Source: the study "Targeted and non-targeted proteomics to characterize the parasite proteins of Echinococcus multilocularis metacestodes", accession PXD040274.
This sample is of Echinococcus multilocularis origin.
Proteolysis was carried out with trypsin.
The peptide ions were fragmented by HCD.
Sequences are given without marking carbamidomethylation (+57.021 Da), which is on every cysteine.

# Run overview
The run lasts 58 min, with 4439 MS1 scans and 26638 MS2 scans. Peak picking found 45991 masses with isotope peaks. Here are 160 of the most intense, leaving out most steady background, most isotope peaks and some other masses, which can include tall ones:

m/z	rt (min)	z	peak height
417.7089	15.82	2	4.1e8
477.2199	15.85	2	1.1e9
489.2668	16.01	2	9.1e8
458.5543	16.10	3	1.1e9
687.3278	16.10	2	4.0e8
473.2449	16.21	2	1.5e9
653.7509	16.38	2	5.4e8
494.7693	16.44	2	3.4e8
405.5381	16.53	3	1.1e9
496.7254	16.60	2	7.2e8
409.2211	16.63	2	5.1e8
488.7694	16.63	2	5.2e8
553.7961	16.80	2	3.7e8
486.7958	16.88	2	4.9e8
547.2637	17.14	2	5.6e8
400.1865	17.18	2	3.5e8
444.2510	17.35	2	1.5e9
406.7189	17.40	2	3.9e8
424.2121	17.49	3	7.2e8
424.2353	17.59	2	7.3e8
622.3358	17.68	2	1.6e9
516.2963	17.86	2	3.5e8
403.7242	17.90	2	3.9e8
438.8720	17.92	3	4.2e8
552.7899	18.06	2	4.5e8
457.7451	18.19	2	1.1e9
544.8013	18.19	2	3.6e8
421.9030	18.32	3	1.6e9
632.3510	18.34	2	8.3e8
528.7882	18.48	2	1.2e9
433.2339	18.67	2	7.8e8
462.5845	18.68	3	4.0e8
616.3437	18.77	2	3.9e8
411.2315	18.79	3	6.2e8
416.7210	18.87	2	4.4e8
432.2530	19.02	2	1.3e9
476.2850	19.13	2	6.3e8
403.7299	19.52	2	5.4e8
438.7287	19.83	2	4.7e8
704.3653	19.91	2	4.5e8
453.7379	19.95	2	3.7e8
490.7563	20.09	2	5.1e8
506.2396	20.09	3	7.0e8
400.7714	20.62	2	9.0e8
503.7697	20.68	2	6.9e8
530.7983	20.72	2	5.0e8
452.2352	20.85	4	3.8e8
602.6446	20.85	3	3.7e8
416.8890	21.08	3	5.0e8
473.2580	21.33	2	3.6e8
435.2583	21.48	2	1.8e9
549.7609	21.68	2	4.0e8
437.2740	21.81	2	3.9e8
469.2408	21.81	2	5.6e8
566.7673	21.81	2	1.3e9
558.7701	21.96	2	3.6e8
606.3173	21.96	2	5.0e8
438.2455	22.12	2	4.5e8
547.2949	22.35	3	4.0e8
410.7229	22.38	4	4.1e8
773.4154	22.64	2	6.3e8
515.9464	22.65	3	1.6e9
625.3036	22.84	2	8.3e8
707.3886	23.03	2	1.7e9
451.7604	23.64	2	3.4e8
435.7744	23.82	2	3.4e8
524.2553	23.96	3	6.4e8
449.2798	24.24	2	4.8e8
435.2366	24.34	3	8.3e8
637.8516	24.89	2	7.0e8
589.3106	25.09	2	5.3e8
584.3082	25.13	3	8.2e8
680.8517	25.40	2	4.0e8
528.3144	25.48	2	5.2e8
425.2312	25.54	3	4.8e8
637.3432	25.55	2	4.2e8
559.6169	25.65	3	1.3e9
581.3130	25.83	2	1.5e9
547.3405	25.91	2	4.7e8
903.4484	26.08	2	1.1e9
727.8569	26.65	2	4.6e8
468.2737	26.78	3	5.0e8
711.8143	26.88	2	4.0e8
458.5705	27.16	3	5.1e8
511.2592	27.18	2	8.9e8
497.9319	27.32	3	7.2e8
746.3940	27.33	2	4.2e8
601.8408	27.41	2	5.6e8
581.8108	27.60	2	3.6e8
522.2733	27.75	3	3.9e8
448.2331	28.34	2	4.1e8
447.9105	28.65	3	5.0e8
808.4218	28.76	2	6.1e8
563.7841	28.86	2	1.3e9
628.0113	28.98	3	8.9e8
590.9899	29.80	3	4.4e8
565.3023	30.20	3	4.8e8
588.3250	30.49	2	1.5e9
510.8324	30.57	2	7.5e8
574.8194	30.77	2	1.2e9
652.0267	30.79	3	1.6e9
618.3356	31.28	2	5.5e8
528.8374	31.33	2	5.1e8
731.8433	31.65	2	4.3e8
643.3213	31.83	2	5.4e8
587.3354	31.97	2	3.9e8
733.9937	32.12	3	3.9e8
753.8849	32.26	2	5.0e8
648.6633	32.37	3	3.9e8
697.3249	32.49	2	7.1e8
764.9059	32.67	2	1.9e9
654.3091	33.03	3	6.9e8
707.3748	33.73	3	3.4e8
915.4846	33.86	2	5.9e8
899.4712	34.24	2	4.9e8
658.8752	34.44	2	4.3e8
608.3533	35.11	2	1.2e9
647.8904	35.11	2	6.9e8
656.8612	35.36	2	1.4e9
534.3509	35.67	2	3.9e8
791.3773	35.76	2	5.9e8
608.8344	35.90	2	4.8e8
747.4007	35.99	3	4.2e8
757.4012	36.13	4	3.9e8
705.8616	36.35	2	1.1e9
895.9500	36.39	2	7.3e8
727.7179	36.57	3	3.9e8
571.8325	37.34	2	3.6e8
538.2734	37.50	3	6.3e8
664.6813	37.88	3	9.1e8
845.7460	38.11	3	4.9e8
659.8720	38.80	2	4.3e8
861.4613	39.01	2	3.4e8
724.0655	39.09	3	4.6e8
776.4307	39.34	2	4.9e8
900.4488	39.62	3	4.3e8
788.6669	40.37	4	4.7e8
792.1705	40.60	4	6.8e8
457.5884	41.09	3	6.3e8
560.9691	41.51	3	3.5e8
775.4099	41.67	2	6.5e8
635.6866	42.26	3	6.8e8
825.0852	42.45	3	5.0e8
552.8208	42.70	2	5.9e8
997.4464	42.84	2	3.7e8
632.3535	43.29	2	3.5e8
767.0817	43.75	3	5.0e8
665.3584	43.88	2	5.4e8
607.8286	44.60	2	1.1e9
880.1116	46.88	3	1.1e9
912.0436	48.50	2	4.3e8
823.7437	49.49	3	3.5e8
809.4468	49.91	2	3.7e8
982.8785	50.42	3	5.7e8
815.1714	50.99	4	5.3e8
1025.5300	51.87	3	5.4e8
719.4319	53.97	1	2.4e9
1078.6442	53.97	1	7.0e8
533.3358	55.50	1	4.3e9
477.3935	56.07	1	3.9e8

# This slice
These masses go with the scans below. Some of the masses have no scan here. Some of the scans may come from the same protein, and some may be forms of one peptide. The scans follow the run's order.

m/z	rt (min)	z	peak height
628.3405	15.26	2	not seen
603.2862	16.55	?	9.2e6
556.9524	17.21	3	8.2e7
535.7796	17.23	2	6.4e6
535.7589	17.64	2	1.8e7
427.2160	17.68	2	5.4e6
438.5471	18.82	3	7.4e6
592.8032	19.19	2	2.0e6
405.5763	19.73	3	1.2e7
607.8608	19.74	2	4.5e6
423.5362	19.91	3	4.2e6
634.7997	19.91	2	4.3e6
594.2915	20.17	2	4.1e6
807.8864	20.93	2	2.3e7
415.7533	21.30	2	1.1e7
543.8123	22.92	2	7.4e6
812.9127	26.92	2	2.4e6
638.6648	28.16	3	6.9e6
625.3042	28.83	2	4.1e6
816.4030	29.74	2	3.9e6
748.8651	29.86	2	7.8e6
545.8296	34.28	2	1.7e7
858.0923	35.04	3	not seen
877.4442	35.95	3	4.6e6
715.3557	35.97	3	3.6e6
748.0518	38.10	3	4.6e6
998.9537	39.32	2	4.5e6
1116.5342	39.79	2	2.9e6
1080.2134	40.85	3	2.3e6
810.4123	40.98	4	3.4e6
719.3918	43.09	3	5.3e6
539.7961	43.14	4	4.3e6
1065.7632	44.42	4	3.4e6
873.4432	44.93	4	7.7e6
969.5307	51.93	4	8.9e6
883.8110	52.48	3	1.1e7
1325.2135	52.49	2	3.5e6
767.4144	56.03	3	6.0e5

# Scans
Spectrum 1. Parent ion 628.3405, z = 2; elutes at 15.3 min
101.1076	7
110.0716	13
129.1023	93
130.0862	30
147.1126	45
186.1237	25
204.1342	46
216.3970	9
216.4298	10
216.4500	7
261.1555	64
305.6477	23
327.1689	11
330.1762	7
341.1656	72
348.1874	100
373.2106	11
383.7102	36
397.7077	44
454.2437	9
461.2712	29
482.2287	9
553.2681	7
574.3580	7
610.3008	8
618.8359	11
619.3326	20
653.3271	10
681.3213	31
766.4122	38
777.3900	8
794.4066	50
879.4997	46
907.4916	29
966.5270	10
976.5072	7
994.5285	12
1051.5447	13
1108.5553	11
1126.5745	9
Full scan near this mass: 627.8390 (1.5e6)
Peptide matches:
1) RMGHAGAIISGGK as its M+1 isotope | very likely, 90%
Fragment ions:
101.11  imm K
110.07  imm H
129.10  y1-H2O
130.09  y1-NH3
147.11  y1
186.12  y2-H2O
204.13  y2
261.16  y3
305.65  b6++
330.18  y4-H2O
341.17  b7++
348.19  y4
397.71  b8++
461.27  y5
482.23  b4
553.27  b5
574.36  y6
618.84  precursor-H2O++
619.33  precursor-NH3++
653.33  a7
681.32  b7
766.41  a8
794.41  b8
879.50  a9
907.49  b9
966.53  a10
976.51  b10-H2O
994.53  b10
1051.54  b11

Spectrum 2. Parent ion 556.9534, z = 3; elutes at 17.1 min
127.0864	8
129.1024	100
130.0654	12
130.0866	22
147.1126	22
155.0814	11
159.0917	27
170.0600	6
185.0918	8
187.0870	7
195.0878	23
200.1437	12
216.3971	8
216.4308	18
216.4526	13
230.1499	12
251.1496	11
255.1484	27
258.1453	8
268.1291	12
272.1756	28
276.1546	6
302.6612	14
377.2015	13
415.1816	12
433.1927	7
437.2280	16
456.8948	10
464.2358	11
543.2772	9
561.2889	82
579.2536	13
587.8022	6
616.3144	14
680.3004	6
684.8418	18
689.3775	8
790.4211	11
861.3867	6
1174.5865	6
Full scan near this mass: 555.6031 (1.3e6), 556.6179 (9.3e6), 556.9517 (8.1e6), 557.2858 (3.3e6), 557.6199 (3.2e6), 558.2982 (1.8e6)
Peptide matches: none found

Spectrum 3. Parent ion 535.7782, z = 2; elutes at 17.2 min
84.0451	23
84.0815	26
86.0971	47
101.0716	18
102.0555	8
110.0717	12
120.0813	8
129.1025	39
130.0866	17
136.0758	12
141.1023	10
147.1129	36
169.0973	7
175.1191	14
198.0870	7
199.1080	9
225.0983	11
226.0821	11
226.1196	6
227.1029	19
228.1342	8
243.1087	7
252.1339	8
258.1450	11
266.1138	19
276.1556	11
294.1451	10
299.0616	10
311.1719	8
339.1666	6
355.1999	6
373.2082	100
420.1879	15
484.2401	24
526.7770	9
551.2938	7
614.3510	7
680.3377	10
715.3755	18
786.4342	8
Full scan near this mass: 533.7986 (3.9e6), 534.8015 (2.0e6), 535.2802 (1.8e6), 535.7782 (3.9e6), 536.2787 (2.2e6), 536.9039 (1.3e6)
Peptide matches:
1) QNINVEPEK | near certain, 99%
Fragment ions:
84.05  imm E-H2O
84.08  imm K-NH3
86.10  imm L/I
101.07  a1
102.06  imm E
129.10  y1-H2O
130.09  y1-NH3
147.11  y1
199.11  int EP-CO
225.10  b2-H2O
226.08  b2-NH3
227.10  int EP
228.13  int NI
243.11  b2
258.15  y2-H2O
276.16  y2
339.17  b3-NH3
355.20  y3-H2O
373.21  y3
484.24  y4-H2O
526.78  precursor-H2O++
551.29  b5-H2O
680.34  b6-H2O

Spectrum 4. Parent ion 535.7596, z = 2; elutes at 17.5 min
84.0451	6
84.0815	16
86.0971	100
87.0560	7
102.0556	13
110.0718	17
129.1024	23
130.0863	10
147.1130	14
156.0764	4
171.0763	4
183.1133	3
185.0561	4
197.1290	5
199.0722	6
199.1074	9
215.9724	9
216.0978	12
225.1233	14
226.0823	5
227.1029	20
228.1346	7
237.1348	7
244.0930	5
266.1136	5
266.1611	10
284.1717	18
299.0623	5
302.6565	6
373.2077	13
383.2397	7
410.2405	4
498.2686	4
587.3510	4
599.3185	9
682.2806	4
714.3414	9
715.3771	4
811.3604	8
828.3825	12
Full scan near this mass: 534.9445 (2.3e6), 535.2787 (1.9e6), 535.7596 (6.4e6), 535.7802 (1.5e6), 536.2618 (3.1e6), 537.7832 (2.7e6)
Peptide matches:
1) [+42.0106]-SLNDTDVHK | near certain, 99%
Fragment ions:
84.08  imm K-NH3
86.10  imm L/I
87.06  imm N
102.06  a1
110.07  imm H
129.10  y1-H2O
130.09  y1-NH3
147.11  y1
225.12  b2-H2O
228.13  int LN
237.13  int VH
266.16  y2-H2O
284.17  y2
383.24  y3
498.27  y4
599.32  y5
714.34  y6
811.36  y7-NH3
828.38  y7

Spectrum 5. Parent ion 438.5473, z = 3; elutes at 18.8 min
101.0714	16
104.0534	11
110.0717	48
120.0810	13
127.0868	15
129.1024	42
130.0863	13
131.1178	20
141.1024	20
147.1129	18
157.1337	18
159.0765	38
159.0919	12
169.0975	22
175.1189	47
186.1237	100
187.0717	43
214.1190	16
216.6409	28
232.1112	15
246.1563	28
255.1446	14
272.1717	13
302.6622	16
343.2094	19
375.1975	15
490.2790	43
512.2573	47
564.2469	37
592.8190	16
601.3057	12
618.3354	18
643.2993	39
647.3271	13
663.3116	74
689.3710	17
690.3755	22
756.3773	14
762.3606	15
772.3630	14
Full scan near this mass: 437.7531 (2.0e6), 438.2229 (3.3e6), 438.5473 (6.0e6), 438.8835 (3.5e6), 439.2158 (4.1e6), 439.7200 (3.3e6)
Peptide matches:
1) IQDSNLMHEAR | near certain, 99%
Fragment ions:
101.07  imm Q
104.05  imm M
110.07  imm H
175.12  y1
246.16  y2
375.20  y3
512.26  y4
643.30  y5
756.38  y6

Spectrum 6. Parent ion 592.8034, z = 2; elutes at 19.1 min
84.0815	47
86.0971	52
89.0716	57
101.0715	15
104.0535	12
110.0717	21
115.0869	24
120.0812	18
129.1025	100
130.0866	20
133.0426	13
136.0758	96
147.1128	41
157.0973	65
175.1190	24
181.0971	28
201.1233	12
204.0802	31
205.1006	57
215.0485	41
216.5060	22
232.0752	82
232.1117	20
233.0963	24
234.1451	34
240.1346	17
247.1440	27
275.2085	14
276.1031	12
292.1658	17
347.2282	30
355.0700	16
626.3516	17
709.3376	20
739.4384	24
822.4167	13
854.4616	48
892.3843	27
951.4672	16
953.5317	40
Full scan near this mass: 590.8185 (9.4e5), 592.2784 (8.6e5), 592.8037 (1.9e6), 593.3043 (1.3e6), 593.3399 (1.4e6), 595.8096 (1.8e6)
Peptide matches:
1) ACVDLSTYKK | near certain, 99%
Fragment ions:
84.08  imm K-NH3
86.10  imm L/I
129.10  y1-H2O
130.09  y1-NH3
133.04  imm C(cam)
136.08  imm Y
147.11  y1
204.08  a2
232.08  b2
275.21  y2
626.35  y5
739.44  y6
854.46  y7
892.38  b8-H2O
953.53  y8

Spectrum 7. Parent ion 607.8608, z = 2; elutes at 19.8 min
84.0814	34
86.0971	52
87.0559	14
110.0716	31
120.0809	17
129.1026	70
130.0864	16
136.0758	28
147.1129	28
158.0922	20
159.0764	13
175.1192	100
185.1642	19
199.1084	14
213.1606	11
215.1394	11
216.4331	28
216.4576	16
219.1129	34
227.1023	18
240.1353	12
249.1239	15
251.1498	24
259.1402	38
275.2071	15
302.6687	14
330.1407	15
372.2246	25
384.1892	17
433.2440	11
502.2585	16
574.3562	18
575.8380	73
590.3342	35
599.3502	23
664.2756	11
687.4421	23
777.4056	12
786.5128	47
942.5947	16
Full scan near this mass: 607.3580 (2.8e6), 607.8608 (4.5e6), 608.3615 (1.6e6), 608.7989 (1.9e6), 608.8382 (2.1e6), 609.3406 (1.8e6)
Peptide matches:
1) ASNGVVLAVEKK | near certain, 99%
Fragment ions:
84.08  imm K-NH3
86.10  imm L/I
87.06  imm N
129.10  y1-H2O
130.09  y1-NH3
147.11  y1
159.08  b2
275.21  y2
330.14  b4
574.36  y5
599.35  precursor-NH3++
687.44  y6
786.51  y7
942.59  y9

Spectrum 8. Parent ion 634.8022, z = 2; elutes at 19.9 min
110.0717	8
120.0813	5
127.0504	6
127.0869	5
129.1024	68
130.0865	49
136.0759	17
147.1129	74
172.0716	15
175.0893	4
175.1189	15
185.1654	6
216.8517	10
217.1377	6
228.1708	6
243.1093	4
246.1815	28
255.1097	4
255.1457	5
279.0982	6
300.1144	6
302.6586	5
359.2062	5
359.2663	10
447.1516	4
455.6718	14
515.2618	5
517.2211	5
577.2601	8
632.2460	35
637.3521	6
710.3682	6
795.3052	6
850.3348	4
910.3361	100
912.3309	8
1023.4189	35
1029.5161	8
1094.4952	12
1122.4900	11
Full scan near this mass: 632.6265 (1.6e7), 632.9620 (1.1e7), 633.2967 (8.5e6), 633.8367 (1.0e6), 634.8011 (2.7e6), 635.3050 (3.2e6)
Peptide matches:
1) CRAEDYDLVK | near certain, 99%
Fragment ions:
129.10  y1-H2O
130.09  y1-NH3
136.08  imm Y
147.11  y1
228.17  y2-H2O
246.18  y2
279.10  int DY
300.11  b2-NH3
359.27  y3
455.67  b7++
517.22  b4
632.25  b5
637.35  y5
795.31  b6
910.34  b7
1023.42  b8
1094.50  a9
1122.49  b9

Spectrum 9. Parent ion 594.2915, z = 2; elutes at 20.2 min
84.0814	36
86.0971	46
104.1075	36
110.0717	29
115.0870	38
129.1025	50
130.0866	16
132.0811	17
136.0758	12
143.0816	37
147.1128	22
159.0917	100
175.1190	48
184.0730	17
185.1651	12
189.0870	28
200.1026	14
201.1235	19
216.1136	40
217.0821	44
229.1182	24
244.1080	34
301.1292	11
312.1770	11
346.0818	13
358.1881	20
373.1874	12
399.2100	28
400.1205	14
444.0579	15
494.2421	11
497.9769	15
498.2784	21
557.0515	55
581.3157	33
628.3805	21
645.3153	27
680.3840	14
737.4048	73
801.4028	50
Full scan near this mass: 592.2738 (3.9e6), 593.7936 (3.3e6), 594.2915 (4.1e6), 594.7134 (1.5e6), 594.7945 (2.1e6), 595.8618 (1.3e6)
Peptide matches:
1) AAGWGVM[+15.9949]VSHR as its M+1 isotope | very likely, 90%
Fragment ions:
110.07  imm H
115.09  a2
143.08  b2
159.09  imm W
175.12  y1
200.10  b3
301.13  int GWG
312.18  y2
399.21  y3
494.24  y8++
498.28  y4
581.32  y5-CH4SO
645.32  y5
680.38  y6-CH4SO
737.40  y7-CH4SO
801.40  y7

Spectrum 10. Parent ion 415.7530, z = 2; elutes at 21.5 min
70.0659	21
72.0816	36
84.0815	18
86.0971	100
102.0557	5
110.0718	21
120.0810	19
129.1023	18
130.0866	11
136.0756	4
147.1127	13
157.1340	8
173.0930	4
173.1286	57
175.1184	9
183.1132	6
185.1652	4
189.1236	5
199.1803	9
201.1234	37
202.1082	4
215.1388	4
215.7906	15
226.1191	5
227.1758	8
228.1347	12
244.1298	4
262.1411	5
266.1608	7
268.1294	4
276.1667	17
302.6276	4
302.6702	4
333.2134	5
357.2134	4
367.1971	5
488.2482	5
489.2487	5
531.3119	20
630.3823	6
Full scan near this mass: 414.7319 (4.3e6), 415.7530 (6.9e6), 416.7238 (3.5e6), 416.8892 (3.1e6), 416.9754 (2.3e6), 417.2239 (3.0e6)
Peptide matches:
1) SLVPTSVK | very likely, 95%
Fragment ions:
70.07  imm P
72.08  imm V
84.08  imm K-NH3
86.10  imm L/I
129.10  y1-H2O
130.09  y1-NH3
147.11  y1
173.13  a2
183.11  b2-H2O
201.12  b2
266.16  y5++
333.21  y3
531.31  y5
630.38  y6

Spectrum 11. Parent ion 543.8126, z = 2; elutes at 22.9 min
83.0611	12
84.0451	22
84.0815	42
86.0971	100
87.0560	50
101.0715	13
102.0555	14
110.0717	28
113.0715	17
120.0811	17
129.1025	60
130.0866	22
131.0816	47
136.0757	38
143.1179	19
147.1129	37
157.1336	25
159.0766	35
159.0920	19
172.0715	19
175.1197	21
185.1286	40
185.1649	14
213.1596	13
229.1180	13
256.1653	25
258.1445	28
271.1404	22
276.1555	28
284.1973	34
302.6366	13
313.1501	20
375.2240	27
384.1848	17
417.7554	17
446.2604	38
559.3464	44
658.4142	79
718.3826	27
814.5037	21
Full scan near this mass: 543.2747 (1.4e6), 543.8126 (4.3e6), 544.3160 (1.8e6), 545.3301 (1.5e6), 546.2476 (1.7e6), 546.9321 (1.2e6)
Against scan 7, the neutral mass is about 128.10 Da lighter. The peaks in common include that scan's b2 and y1. Shifted by that mass: scan 7's y5 to 446.26 (y4 here), y6 to 559.35 (y5 here), y7 to 658.41 (y6 here), y9 to 814.50 (y8 here).
Peptide matches:
1) ASNGVVLAVEK | near certain, 99%
Fragment ions:
84.05  imm E-H2O
84.08  imm K-NH3
86.10  imm L/I
87.06  imm N
102.06  imm E
129.10  y1-H2O
130.09  y1-NH3
131.08  a2
147.11  y1
157.13  int LA-CO
159.08  b2
172.07  int NG
185.13  int LA
185.16  int VL-CO
213.16  int VL
229.12  int VE
256.17  int GVV
258.14  y2-H2O
271.14  int NGV
276.16  y2
284.20  int VLA
375.22  y3
446.26  y4
559.35  y5
658.41  y6
814.50  y8

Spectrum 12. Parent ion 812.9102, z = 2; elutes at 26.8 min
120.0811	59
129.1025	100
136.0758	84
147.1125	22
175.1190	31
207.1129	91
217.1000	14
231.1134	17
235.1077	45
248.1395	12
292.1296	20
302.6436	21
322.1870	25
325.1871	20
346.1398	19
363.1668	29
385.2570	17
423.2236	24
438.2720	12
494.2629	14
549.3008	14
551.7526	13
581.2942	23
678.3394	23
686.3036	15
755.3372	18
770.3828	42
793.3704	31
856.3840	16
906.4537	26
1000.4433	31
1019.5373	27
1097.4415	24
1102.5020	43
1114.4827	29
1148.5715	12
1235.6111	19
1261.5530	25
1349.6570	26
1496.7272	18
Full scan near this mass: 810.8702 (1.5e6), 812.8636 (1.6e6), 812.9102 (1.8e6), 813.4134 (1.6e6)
Peptide matches:
1) KFNSELIDESSISR | near certain, 99%
Fragment ions:
120.08  imm F
175.12  y1
549.30  y5
678.34  y6
793.37  y7
906.45  y8
1019.54  y9
1148.57  y10
1235.61  y11
1349.66  y12
1496.73  y13

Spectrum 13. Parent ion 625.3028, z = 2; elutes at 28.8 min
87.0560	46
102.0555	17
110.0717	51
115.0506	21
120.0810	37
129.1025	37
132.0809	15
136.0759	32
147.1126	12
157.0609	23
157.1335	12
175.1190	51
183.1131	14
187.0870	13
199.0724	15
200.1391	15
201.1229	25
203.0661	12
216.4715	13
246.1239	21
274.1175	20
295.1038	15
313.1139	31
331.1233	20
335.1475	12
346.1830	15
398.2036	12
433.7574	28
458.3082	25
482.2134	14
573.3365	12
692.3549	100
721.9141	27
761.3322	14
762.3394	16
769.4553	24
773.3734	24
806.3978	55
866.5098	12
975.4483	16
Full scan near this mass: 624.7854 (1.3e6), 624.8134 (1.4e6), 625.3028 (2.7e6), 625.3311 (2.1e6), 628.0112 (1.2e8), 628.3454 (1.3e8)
Peptide matches:
1) ESNINPLFCR | near certain, 99%
Fragment ions:
87.06  imm N
102.06  a1
120.08  imm F
175.12  y1
199.07  b2-H2O
313.11  b3-H2O
331.12  b3
335.15  y2
482.21  y3
692.35  y5
806.40  y6

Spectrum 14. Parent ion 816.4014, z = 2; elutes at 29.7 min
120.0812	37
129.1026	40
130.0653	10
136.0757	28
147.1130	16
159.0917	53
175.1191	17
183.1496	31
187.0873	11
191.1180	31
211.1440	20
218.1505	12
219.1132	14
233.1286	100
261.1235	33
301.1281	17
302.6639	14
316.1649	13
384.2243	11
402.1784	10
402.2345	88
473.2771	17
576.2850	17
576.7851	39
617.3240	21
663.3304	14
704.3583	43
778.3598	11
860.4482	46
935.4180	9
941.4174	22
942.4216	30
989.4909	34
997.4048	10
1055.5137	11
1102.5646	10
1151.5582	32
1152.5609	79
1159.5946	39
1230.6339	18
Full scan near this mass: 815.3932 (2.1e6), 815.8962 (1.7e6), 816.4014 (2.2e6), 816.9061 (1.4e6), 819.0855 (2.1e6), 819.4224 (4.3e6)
Peptide matches:
1) GGWTAGLEGVSGSAPSAK | very likely, 90%
Fragment ions:
129.10  y1-H2O
147.11  y1
159.09  imm W
218.15  y2
301.13  b3
384.22  y4-H2O
402.18  b4
402.23  y4
473.28  y5
617.32  y7
704.36  y8
860.45  y10
989.49  y11
1102.56  y12
1159.59  y13
1230.63  y14

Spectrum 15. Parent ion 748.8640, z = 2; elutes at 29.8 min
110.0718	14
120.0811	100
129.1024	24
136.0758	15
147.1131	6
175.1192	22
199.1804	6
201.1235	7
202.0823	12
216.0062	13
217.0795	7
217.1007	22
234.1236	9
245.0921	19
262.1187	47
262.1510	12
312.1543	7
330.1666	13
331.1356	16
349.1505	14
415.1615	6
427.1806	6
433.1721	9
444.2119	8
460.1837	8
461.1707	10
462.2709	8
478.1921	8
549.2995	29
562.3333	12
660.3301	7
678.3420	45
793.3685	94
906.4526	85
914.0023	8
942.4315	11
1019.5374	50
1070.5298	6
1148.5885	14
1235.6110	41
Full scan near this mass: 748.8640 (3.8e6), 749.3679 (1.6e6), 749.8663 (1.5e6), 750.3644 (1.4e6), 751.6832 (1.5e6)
Against scan 12, this peptide measures about 128.09 Da lighter. Shared peaks include scan 12's y1, y5, y6, y7, y8, y9, y10 and y11.
Peptide matches:
1) FNSELIDESSISR | near certain, 99%
Fragment ions:
120.08  imm F
175.12  y1
201.12  int SI
202.08  int NS
234.12  a2
245.09  b2-NH3
262.12  b2
262.15  y2
312.15  int SEL-H2O
330.17  int SEL
349.15  b3
444.21  int NSEL
460.18  b4-H2O
461.17  b4-NH3
462.27  y4
478.19  b4
549.30  y5
660.33  y6-H2O
678.34  y6
793.37  y7
906.45  y8
1019.54  y9
1148.59  y10
1235.61  y11

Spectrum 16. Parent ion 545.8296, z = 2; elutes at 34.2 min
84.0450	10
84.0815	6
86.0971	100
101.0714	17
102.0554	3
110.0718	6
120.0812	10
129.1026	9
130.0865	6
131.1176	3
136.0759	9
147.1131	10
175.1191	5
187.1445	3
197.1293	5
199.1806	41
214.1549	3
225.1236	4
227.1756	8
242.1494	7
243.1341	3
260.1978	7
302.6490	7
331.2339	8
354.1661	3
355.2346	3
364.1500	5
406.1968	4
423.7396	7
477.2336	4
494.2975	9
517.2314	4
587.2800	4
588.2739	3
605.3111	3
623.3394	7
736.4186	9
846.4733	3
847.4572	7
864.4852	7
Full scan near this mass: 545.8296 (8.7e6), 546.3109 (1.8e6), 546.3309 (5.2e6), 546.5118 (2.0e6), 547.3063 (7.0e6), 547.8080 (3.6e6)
Peptide matches:
1) LLQIEYALK | near certain, 99%
Fragment ions:
84.05  imm E-H2O
84.08  imm K-NH3
86.10  imm L/I
101.07  imm Q
102.06  imm E
129.10  y1-H2O
130.09  y1-NH3
136.08  imm Y
147.11  y1
199.18  a2
214.15  int LQ-CO
225.12  int IE-H2O
227.18  b2
242.15  int LQ
243.13  int IE
260.20  y2
331.23  y3
355.23  b3
364.15  int EYA
406.20  int IEY
423.74  y7-H2O++
477.23  int IEYA
494.30  y4
623.34  y5
736.42  y6
846.47  y7-H2O
847.46  y7-NH3
864.49  y7

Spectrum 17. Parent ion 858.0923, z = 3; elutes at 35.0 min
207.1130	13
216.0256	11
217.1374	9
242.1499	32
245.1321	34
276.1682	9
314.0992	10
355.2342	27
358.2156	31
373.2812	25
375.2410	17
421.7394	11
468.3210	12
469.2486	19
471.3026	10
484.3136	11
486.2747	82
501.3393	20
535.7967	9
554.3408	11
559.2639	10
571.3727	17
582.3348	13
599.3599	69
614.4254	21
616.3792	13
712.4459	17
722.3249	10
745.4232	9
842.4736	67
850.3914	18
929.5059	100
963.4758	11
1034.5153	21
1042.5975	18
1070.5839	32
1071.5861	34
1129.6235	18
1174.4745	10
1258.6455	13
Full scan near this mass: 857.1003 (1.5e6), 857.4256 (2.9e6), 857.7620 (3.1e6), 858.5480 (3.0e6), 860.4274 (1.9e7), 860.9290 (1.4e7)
Peptide matches:
1) KCAQAYQLAYDESISPEQLVTR as its M+2 isotope | near certain, 99%
Fragment ions:
242.15  int QL
276.17  y2
358.22  y3-NH3
375.24  y3
421.74  y7++
559.26  b5
599.36  y5-NH3
616.38  y5
722.32  b6
745.42  y6
842.47  y7
850.39  b7
929.51  y8
963.48  b8
1034.52  b9
1042.60  y9
1129.62  y10
1258.65  y11

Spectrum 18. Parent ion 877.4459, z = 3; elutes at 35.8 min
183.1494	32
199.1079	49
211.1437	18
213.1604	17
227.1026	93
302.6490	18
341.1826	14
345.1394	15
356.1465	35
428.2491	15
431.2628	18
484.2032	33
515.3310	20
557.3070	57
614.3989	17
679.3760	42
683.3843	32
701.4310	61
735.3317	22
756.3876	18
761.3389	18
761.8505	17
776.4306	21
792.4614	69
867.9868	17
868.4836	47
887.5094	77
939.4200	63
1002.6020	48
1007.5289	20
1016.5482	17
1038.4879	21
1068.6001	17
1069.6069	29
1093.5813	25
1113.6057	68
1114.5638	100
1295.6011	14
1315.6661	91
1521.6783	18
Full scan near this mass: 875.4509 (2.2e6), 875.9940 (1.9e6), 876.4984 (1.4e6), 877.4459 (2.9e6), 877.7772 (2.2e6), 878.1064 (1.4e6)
Peptide matches:
1) TGADVTASGPLFQQRPYPSPGDVLR as its M+1 isotope | toss-up, 60%
2) other | toss-up, 40%
Fragment ions:
345.14  b4
756.39  b15-H2O++
1007.53  y18++
1093.58  y20++

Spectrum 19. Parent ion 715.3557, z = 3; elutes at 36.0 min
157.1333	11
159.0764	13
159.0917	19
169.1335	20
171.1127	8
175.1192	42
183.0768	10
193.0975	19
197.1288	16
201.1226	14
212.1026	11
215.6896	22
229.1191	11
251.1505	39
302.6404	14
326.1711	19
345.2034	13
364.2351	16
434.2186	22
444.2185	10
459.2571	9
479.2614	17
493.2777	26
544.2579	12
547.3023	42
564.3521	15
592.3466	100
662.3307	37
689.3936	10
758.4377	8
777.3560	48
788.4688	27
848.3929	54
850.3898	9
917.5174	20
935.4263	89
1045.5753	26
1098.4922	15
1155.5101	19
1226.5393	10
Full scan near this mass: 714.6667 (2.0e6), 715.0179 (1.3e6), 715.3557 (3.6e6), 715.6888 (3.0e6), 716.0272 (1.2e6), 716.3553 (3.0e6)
Peptide matches: none found

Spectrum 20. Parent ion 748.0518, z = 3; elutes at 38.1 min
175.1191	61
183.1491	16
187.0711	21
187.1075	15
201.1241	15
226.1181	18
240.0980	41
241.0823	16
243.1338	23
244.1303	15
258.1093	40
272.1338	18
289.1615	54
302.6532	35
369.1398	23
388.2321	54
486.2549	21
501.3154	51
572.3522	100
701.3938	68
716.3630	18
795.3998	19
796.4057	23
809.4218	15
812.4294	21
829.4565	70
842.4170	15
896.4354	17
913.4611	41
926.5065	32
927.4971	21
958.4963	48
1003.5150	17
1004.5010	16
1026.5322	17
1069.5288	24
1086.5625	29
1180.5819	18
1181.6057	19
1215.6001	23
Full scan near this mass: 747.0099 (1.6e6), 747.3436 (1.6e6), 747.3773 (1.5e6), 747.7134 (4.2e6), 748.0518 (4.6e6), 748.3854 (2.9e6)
Peptide matches:
1) DKIELENALEQEQEALVNR as its M+1 isotope | near certain, 99%
Fragment ions:
175.12  y1
226.12  b2-H2O
240.10  int EQ-H2O
243.13  int IE
244.13  b2
258.11  int EQ
272.13  y2-NH3
289.16  y2
388.23  y3
486.25  b4
501.32  y4
572.35  y5
701.39  y6
812.43  y7-NH3
829.46  y7
842.42  b7
896.44  b8-NH3
913.46  b8
958.50  y8
1026.53  b9
1069.53  y9-NH3
1086.56  y9
1215.60  y10

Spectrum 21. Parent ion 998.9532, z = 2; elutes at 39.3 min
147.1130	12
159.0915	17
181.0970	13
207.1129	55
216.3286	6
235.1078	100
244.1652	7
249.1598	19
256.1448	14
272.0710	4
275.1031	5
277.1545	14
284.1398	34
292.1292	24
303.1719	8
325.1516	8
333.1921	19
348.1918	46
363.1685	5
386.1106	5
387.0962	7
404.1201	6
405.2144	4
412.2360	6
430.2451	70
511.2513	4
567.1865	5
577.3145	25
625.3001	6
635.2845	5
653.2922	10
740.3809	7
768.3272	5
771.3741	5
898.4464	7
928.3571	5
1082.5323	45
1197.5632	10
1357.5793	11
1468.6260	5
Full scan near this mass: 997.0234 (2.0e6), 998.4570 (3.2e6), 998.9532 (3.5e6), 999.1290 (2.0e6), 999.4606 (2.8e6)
Peptide matches:
1) AYLYQCDPSGTYFPWK as its M+1 isotope | near certain, 99%
Fragment ions:
147.11  y1
159.09  imm W
207.11  a2
235.11  b2
249.16  int YL-CO
256.14  int PW-CO
277.15  int YL
284.14  int PW
292.13  int YQ
333.19  y2
348.19  b3
405.21  int LYQ
412.24  y3-H2O
430.25  y3
511.25  b4
567.19  int YQCD
577.31  y4
653.29  int PSGTYF
740.38  y5
898.45  y7
1082.53  y9
1197.56  y10
1357.58  y11
1468.63  y12-NH3

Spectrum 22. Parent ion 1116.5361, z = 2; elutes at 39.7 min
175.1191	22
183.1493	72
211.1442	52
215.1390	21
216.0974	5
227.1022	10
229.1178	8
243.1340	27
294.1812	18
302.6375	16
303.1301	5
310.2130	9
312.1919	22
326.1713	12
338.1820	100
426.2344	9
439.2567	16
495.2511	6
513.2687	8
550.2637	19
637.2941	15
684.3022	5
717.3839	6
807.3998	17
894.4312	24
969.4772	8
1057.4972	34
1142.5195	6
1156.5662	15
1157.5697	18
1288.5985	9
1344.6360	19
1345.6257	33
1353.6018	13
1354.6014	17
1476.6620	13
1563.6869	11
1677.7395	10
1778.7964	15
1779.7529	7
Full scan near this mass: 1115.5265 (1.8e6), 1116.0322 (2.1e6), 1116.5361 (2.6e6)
Peptide matches:
1) IEPITNSMGMVYSGLSPDYR as its M+2 isotope | likely, 65%
2) IEPITN[+0.9840]SMGMVYSGLSPDYR as its M+1 isotope | long shot, 35%
Fragment ions under the best match:
175.12  y1
183.15  int PI-CO
211.14  int PI
215.14  a2
216.10  int TN
227.10  int EP
243.13  b2
303.13  int TNS
312.19  a3
338.18  y2
426.23  int PITN
513.27  int PITNS
550.26  y4
637.29  y5
807.40  y7
894.43  y8
1057.50  y9
1156.57  y10
1157.57  y10 iso1
1344.64  y12

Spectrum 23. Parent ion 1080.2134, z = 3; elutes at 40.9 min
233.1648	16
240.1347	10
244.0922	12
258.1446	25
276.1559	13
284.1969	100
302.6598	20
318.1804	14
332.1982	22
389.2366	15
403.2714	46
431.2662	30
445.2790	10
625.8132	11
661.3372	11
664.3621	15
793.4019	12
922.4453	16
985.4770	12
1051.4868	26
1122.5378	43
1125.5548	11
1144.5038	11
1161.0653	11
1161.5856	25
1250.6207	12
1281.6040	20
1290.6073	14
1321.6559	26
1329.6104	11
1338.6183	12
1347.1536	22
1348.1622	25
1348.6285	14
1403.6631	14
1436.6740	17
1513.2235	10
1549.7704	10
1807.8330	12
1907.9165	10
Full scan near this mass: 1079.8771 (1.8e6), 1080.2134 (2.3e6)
Peptide matches:
1) LVAFIDQEANTKVEEIDAKAEEEFQIEK as its M+2 isotope | near certain, 98%
Fragment ions:
244.09  int DQ
258.14  y2-H2O
276.16  y2
284.20  b3
318.18  int VAF
389.24  y3
403.27  a4
431.27  b4
625.81  y10++
661.34  y11++
664.36  y5
793.40  y6
922.45  y7
985.48  b18-NH3++
1051.49  y8
1122.54  y9
1125.55  y19++
1161.07  y20++
1250.62  y10
1321.66  y11
1338.62  y23-NH3++
1347.15  y23++
1403.66  y24++
1436.67  y12
1549.77  y13
1807.83  y15

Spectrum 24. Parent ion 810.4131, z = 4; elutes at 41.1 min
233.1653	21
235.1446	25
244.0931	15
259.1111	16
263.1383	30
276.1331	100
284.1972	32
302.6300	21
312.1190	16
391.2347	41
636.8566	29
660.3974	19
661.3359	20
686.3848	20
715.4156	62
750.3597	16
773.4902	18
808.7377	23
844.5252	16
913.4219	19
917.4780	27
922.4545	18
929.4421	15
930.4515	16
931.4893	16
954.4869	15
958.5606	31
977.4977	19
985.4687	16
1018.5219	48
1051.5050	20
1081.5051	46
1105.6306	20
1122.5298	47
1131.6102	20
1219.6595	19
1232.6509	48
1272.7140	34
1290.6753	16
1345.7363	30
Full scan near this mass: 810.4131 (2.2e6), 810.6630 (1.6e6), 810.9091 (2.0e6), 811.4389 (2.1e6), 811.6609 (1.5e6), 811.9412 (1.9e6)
Peptide matches:
1) LVAFIDQEANTKVEEIDAKAEEEFQIEK as its M+2 isotope | toss-up, 60%
2) other | toss-up, 40%
Fragment ions:
284.20  b3
661.34  y11++
922.45  y7
1051.51  y8
1122.53  y9

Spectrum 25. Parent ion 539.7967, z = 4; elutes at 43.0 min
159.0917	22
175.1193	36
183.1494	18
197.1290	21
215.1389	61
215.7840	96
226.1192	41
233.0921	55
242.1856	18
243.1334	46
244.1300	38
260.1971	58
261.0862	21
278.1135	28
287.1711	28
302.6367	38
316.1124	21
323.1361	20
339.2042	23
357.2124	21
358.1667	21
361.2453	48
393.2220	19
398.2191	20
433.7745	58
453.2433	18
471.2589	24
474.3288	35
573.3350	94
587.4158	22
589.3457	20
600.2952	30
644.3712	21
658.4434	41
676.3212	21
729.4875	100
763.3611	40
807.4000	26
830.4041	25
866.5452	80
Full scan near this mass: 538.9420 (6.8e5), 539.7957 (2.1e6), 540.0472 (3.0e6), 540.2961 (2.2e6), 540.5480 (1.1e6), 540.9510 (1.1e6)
Peptide matches:
1) YNDKLELEDAVHAAILTLK | near certain, 99%
Fragment ions:
242.19  y2-H2O
260.20  y2
261.09  b2-NH3
278.11  b2
316.11  int EDA
357.21  int DKL
361.25  y3
393.22  int HAAI
433.77  y8++
471.26  int NDKL
474.33  y4
587.42  y5
658.44  y6
729.49  y7
763.36  b6
866.55  y8

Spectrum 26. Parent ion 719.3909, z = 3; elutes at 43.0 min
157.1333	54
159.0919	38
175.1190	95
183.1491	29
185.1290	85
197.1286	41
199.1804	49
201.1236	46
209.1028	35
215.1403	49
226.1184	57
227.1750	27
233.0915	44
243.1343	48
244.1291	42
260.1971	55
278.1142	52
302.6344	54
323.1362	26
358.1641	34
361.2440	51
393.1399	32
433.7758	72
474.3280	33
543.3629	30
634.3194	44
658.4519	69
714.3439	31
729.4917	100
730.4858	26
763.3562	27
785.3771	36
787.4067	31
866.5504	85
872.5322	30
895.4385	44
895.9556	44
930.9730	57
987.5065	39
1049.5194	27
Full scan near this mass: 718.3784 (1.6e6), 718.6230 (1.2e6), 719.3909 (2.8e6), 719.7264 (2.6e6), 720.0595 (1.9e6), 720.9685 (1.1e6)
The same neutral mass as scan 25, at another charge and at about the same time. Recurring here: that scan's b6, y2, y3, y4, y6, y7, y8 and y8++.
Peptide matches:
1) YNDKLELEDAVHAAILTLK | near certain, 99%
Fragment ions:
260.20  y2
278.11  b2
361.24  y3
393.14  b3
433.78  y8++
474.33  y4
634.32  b5
658.45  y6
714.34  b12++
729.49  y7
763.36  b6
785.38  b14++
866.55  y8

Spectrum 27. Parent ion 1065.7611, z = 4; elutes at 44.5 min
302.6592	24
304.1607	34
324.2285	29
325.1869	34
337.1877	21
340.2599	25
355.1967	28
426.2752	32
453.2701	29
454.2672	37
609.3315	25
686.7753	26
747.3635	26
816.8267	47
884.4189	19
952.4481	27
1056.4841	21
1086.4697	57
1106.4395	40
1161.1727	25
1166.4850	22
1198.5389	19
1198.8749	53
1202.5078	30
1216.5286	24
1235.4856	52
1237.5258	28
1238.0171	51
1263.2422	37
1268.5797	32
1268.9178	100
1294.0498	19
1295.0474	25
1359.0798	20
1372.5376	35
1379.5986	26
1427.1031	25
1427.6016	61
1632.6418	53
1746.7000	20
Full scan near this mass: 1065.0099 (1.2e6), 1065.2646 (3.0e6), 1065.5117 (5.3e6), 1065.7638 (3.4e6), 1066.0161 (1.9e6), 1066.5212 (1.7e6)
Peptide matches:
1) GISPVPIIEN[+0.9840]GTLIHEIAACPNLTNPYHECTAYCFER as its M+2 isotope | toss-up, 55%
2) GISPVPIIENGTLIHEIAACPNLTNPYHECTAYCFER as its M+3 isotope | long shot, 30%
Fragment ions under the best match:
304.16  y2
324.23  int PII
325.19  int PNL
337.19  b4-H2O
355.20  b4
453.27  int PIIE
454.27  b5
686.78  y10++
816.83  y12++
1086.47  y17++
1106.44  y8
1161.17  y29+++
1166.49  y18++
1198.87  y30+++
1235.49  y9
1237.53  y20++
1238.02  y20++ iso1
1268.92  y32+++
1294.05  y21++
1372.54  y10
1427.10  y23++
1427.60  y23++ iso1
1632.64  y12
1746.70  y13

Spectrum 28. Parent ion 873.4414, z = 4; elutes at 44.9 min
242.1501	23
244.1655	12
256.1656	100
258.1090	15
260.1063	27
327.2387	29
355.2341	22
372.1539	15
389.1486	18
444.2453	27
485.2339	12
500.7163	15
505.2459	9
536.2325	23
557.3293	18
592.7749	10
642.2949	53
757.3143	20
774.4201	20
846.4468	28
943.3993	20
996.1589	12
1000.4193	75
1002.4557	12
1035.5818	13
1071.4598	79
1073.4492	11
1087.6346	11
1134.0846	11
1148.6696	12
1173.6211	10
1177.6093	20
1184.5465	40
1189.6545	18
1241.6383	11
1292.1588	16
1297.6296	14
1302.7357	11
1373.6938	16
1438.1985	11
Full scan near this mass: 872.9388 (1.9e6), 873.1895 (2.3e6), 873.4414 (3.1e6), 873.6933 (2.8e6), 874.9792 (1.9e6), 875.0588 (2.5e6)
Peptide matches:
1) IAAVMQEYTQSGGVRPFGVSLLIAGWDHNSER as its M+2 isotope | near certain, 98%
Fragment ions:
242.15  int AAV
256.17  b3
258.11  int QE
260.11  int MQ
327.24  a4
355.23  b4
389.15  int MQE
500.72  y8++
536.23  y9++
592.77  y10++
642.29  y5
757.31  y6
943.40  y7
1000.42  y8
1071.46  y9
1134.08  y21++
1177.61  y22++
1184.55  y10
1241.64  y23++
1292.16  y24++
1297.63  y11
1373.69  y25++
1438.20  y26++

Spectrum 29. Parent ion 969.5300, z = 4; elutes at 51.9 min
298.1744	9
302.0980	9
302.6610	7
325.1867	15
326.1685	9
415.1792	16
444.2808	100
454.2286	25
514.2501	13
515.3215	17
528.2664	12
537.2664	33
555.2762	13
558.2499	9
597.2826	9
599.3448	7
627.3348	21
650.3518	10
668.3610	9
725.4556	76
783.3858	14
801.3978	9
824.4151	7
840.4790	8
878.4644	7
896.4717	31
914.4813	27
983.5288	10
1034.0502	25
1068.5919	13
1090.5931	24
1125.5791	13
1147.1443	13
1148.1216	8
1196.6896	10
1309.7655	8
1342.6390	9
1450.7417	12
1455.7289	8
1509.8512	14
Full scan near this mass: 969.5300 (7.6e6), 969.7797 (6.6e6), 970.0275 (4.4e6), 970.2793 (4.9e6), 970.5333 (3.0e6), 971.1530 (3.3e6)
Peptide matches: not identified

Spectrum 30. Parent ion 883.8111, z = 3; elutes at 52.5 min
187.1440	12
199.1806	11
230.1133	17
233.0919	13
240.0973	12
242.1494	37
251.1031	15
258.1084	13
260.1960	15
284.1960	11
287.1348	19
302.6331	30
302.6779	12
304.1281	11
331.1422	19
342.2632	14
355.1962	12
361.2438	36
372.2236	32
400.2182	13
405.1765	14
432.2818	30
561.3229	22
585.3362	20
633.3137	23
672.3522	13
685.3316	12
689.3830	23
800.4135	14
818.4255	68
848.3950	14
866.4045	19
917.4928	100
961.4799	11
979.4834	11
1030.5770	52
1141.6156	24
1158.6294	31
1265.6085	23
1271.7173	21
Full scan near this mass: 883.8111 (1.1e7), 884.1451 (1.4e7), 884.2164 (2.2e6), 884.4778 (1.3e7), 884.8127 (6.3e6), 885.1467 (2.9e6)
Peptide matches:
1) YSATLCGLITQGLLQLVEQEATIK | near certain, 99%
Fragment ions:
230.11  int TQ
233.09  b2-H2O
240.10  int EQ-H2O
242.15  int LQ
251.10  b2
258.11  int EQ
260.20  y2
284.20  int GLI
287.13  int TQG
304.13  b3-H2O
331.14  int LCG
361.24  y3
400.22  int ITQG
405.18  b4-H2O
432.28  y4
561.32  y5
672.35  y6-NH3
689.38  y6
800.41  y7-H2O
818.43  y7
848.40  b8-H2O
866.40  b8
917.49  y8
961.48  b9-H2O
979.48  b9
1030.58  y9
1141.62  y10-NH3
1158.63  y10
1265.61  b12
1271.72  y11

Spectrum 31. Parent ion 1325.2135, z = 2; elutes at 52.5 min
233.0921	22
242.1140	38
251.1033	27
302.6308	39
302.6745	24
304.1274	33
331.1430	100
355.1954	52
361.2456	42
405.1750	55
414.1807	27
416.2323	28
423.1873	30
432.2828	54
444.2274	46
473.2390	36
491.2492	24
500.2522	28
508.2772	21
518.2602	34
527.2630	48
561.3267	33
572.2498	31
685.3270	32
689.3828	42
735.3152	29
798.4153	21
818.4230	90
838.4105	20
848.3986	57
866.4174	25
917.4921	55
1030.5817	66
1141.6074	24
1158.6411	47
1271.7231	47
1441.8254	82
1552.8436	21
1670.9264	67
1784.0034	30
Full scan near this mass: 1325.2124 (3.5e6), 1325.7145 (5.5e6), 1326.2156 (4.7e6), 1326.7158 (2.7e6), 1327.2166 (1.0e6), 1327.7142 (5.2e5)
The same neutral mass as scan 30, at another charge and at about the same time. Shared peaks include that scan's y4, y5, y6, y7, y8, y9, y10 and y11.
Peptide matches:
1) YSATLCGLITQGLLQLVEQEATIK | near certain, 99%
Fragment ions:
233.09  b2-H2O
251.10  b2
304.13  b3-H2O
331.14  int LCG
361.25  y3
405.18  b4-H2O
423.19  b4
432.28  y4
444.23  int LCGL
518.26  b5-H2O
561.33  y5
689.38  y6
735.32  b7-H2O
818.42  y7
838.41  a8
848.40  b8-H2O
866.42  b8
917.49  y8
1030.58  y9
1141.61  y10-NH3
1158.64  y10
1271.72  y11
1441.83  y13
1552.84  y14-NH3
1670.93  y15
1784.00  y16

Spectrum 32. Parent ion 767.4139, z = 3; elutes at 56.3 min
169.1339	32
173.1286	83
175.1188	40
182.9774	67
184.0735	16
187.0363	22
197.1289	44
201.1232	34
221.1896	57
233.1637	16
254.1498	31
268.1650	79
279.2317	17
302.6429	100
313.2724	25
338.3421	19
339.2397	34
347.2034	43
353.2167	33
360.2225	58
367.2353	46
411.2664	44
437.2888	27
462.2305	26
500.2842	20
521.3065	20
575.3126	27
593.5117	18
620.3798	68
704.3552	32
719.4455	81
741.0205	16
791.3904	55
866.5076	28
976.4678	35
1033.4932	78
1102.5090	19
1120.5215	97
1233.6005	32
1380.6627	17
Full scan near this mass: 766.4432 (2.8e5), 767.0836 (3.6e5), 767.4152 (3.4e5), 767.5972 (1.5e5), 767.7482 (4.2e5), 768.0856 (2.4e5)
Peptide matches: no peptide assigned

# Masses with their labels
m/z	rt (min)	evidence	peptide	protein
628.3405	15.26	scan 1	RMGHAGAIISGGK as its M+1 isotope	Succinate--CoA ligase [ADP/GDP-forming] subunit alpha, mitochondrial (A0A068XYV5)
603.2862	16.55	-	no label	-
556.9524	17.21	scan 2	no label	-
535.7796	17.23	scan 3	QNINVEPEK	Large ribosomal subunit protein eL31 (A0A068YF97)
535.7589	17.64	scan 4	[+42.0106]-SLNDTDVHK	Vacuolar proton pump subunit E (A0A068YF61)
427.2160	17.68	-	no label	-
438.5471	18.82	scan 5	IQDSNLMHEAR	Vacuolar proton pump subunit E (A0A068YF61)
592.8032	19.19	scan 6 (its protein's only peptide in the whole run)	ACVDLSTYKK	Sulfhydryl oxidase (A0A068YNC3) (rests on one peptide)
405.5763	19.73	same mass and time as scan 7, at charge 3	ASNGVVLAVEKK	Proteasome subunit alpha type (A0A068YF74)
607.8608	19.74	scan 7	ASNGVVLAVEKK	Proteasome subunit alpha type (A0A068YF74)
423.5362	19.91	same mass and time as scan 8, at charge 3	CRAEDYDLVK	Vacuolar proton pump subunit E (A0A068YF61)
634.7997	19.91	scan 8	CRAEDYDLVK	Vacuolar proton pump subunit E (A0A068YF61)
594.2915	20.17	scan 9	AAGWGVM[+15.9949]VSHR as its M+1 isotope	Enolase (A0A068Y6F2)
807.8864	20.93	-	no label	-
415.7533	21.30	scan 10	SLVPTSVK	Vacuolar proton pump subunit E (A0A068YF61)
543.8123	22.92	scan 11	ASNGVVLAVEK	Proteasome subunit alpha type (A0A068YF74)
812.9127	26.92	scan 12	KFNSELIDESSISR	Proteasome subunit alpha type (A0A068YF74)
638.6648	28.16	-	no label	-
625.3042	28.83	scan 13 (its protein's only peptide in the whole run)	ESNINPLFCR	Protein DPCD (A0A087W0S2) (rests on one peptide)
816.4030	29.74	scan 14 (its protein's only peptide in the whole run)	GGWTAGLEGVSGSAPSAK	Polyglutamine-binding protein 1 (A0A068Y6Q4) (rests on one peptide)
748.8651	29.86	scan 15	FNSELIDESSISR	Proteasome subunit alpha type (A0A068YF74)
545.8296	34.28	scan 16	LLQIEYALK	Proteasome subunit alpha type (A0A068YF74)
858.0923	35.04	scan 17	KCAQAYQLAYDESISPEQLVTR as its M+2 isotope	Proteasome subunit alpha type (A0A068YF74)
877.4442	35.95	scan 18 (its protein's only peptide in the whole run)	TGADVTASGPLFQQRPYPSPGDVLR as its M+1 isotope (uncertain)	Polyglutamine-binding protein 1 (A0A068Y6Q4), if the peptide is right (rests on one peptide)
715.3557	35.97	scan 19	no label	-
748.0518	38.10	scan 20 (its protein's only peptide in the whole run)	DKIELENALEQEQEALVNR as its M+1 isotope	Coiled coil domain containing protein 6 (A0A068XYT3) (rests on one peptide)
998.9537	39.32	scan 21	AYLYQCDPSGTYFPWK as its M+1 isotope	Proteasome subunit alpha type (A0A068YF74)
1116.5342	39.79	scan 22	IEPITNSMGMVYSGLSPDYR as its M+2 isotope (uncertain)	Proteasome subunit alpha type (A0A068YF74)
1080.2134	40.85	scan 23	LVAFIDQEANTKVEEIDAKAEEEFQIEK as its M+2 isotope	Vacuolar proton pump subunit E (A0A068YF61)
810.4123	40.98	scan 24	LVAFIDQEANTKVEEIDAKAEEEFQIEK as its M+2 isotope (uncertain)	Vacuolar proton pump subunit E (A0A068YF61), if the peptide is right
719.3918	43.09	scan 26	YNDKLELEDAVHAAILTLK	Proteasome subunit alpha type (A0A068YF74)
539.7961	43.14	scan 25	YNDKLELEDAVHAAILTLK	Proteasome subunit alpha type (A0A068YF74)
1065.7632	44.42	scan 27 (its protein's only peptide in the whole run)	GISPVPIIEN[+0.9840]GTLIHEIAACPNLTNPYHECTAYCFER as its M+2 isotope (uncertain)	Polyglutamine-binding protein 1 (A0A068Y6Q4) (rests on one peptide)
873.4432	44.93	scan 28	IAAVMQEYTQSGGVRPFGVSLLIAGWDHNSER as its M+2 isotope	Proteasome subunit alpha type (A0A068YF74)
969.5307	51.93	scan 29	no label	-
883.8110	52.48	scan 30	YSATLCGLITQGLLQLVEQEATIK	Vacuolar proton pump subunit E (A0A068YF61)
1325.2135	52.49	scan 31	YSATLCGLITQGLLQLVEQEATIK	Vacuolar proton pump subunit E (A0A068YF61)
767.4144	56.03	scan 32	no label	-

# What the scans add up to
- Scans 4, 5, 8, 10, 23, 30 and 31: 6 peptides of Vacuolar proton pump subunit E (EmuJ_001118800, A0A068YF61). These scans cover residues 2-10, 15-42, 70-80 and 112-153 of its 226 residues. Scan 24 may belong here too.
- Scans 7, 11, 12, 15, 16, 17, 21, 22, 25, 26 and 28: 10 peptides of Proteasome subunit alpha type (EmuJ_001120300, A0A068YF74). These scans cover residues 18-26, 39-83, 91-160 and 179-197 of its 235 residues.
- Scans 14 and 27: 2 peptides of Polyglutamine-binding protein 1 (EmuJ_000523900, A0A068Y6Q4). These scans cover residues 45-81 and 264-281 of its 314 residues. Scan 18 may belong here too.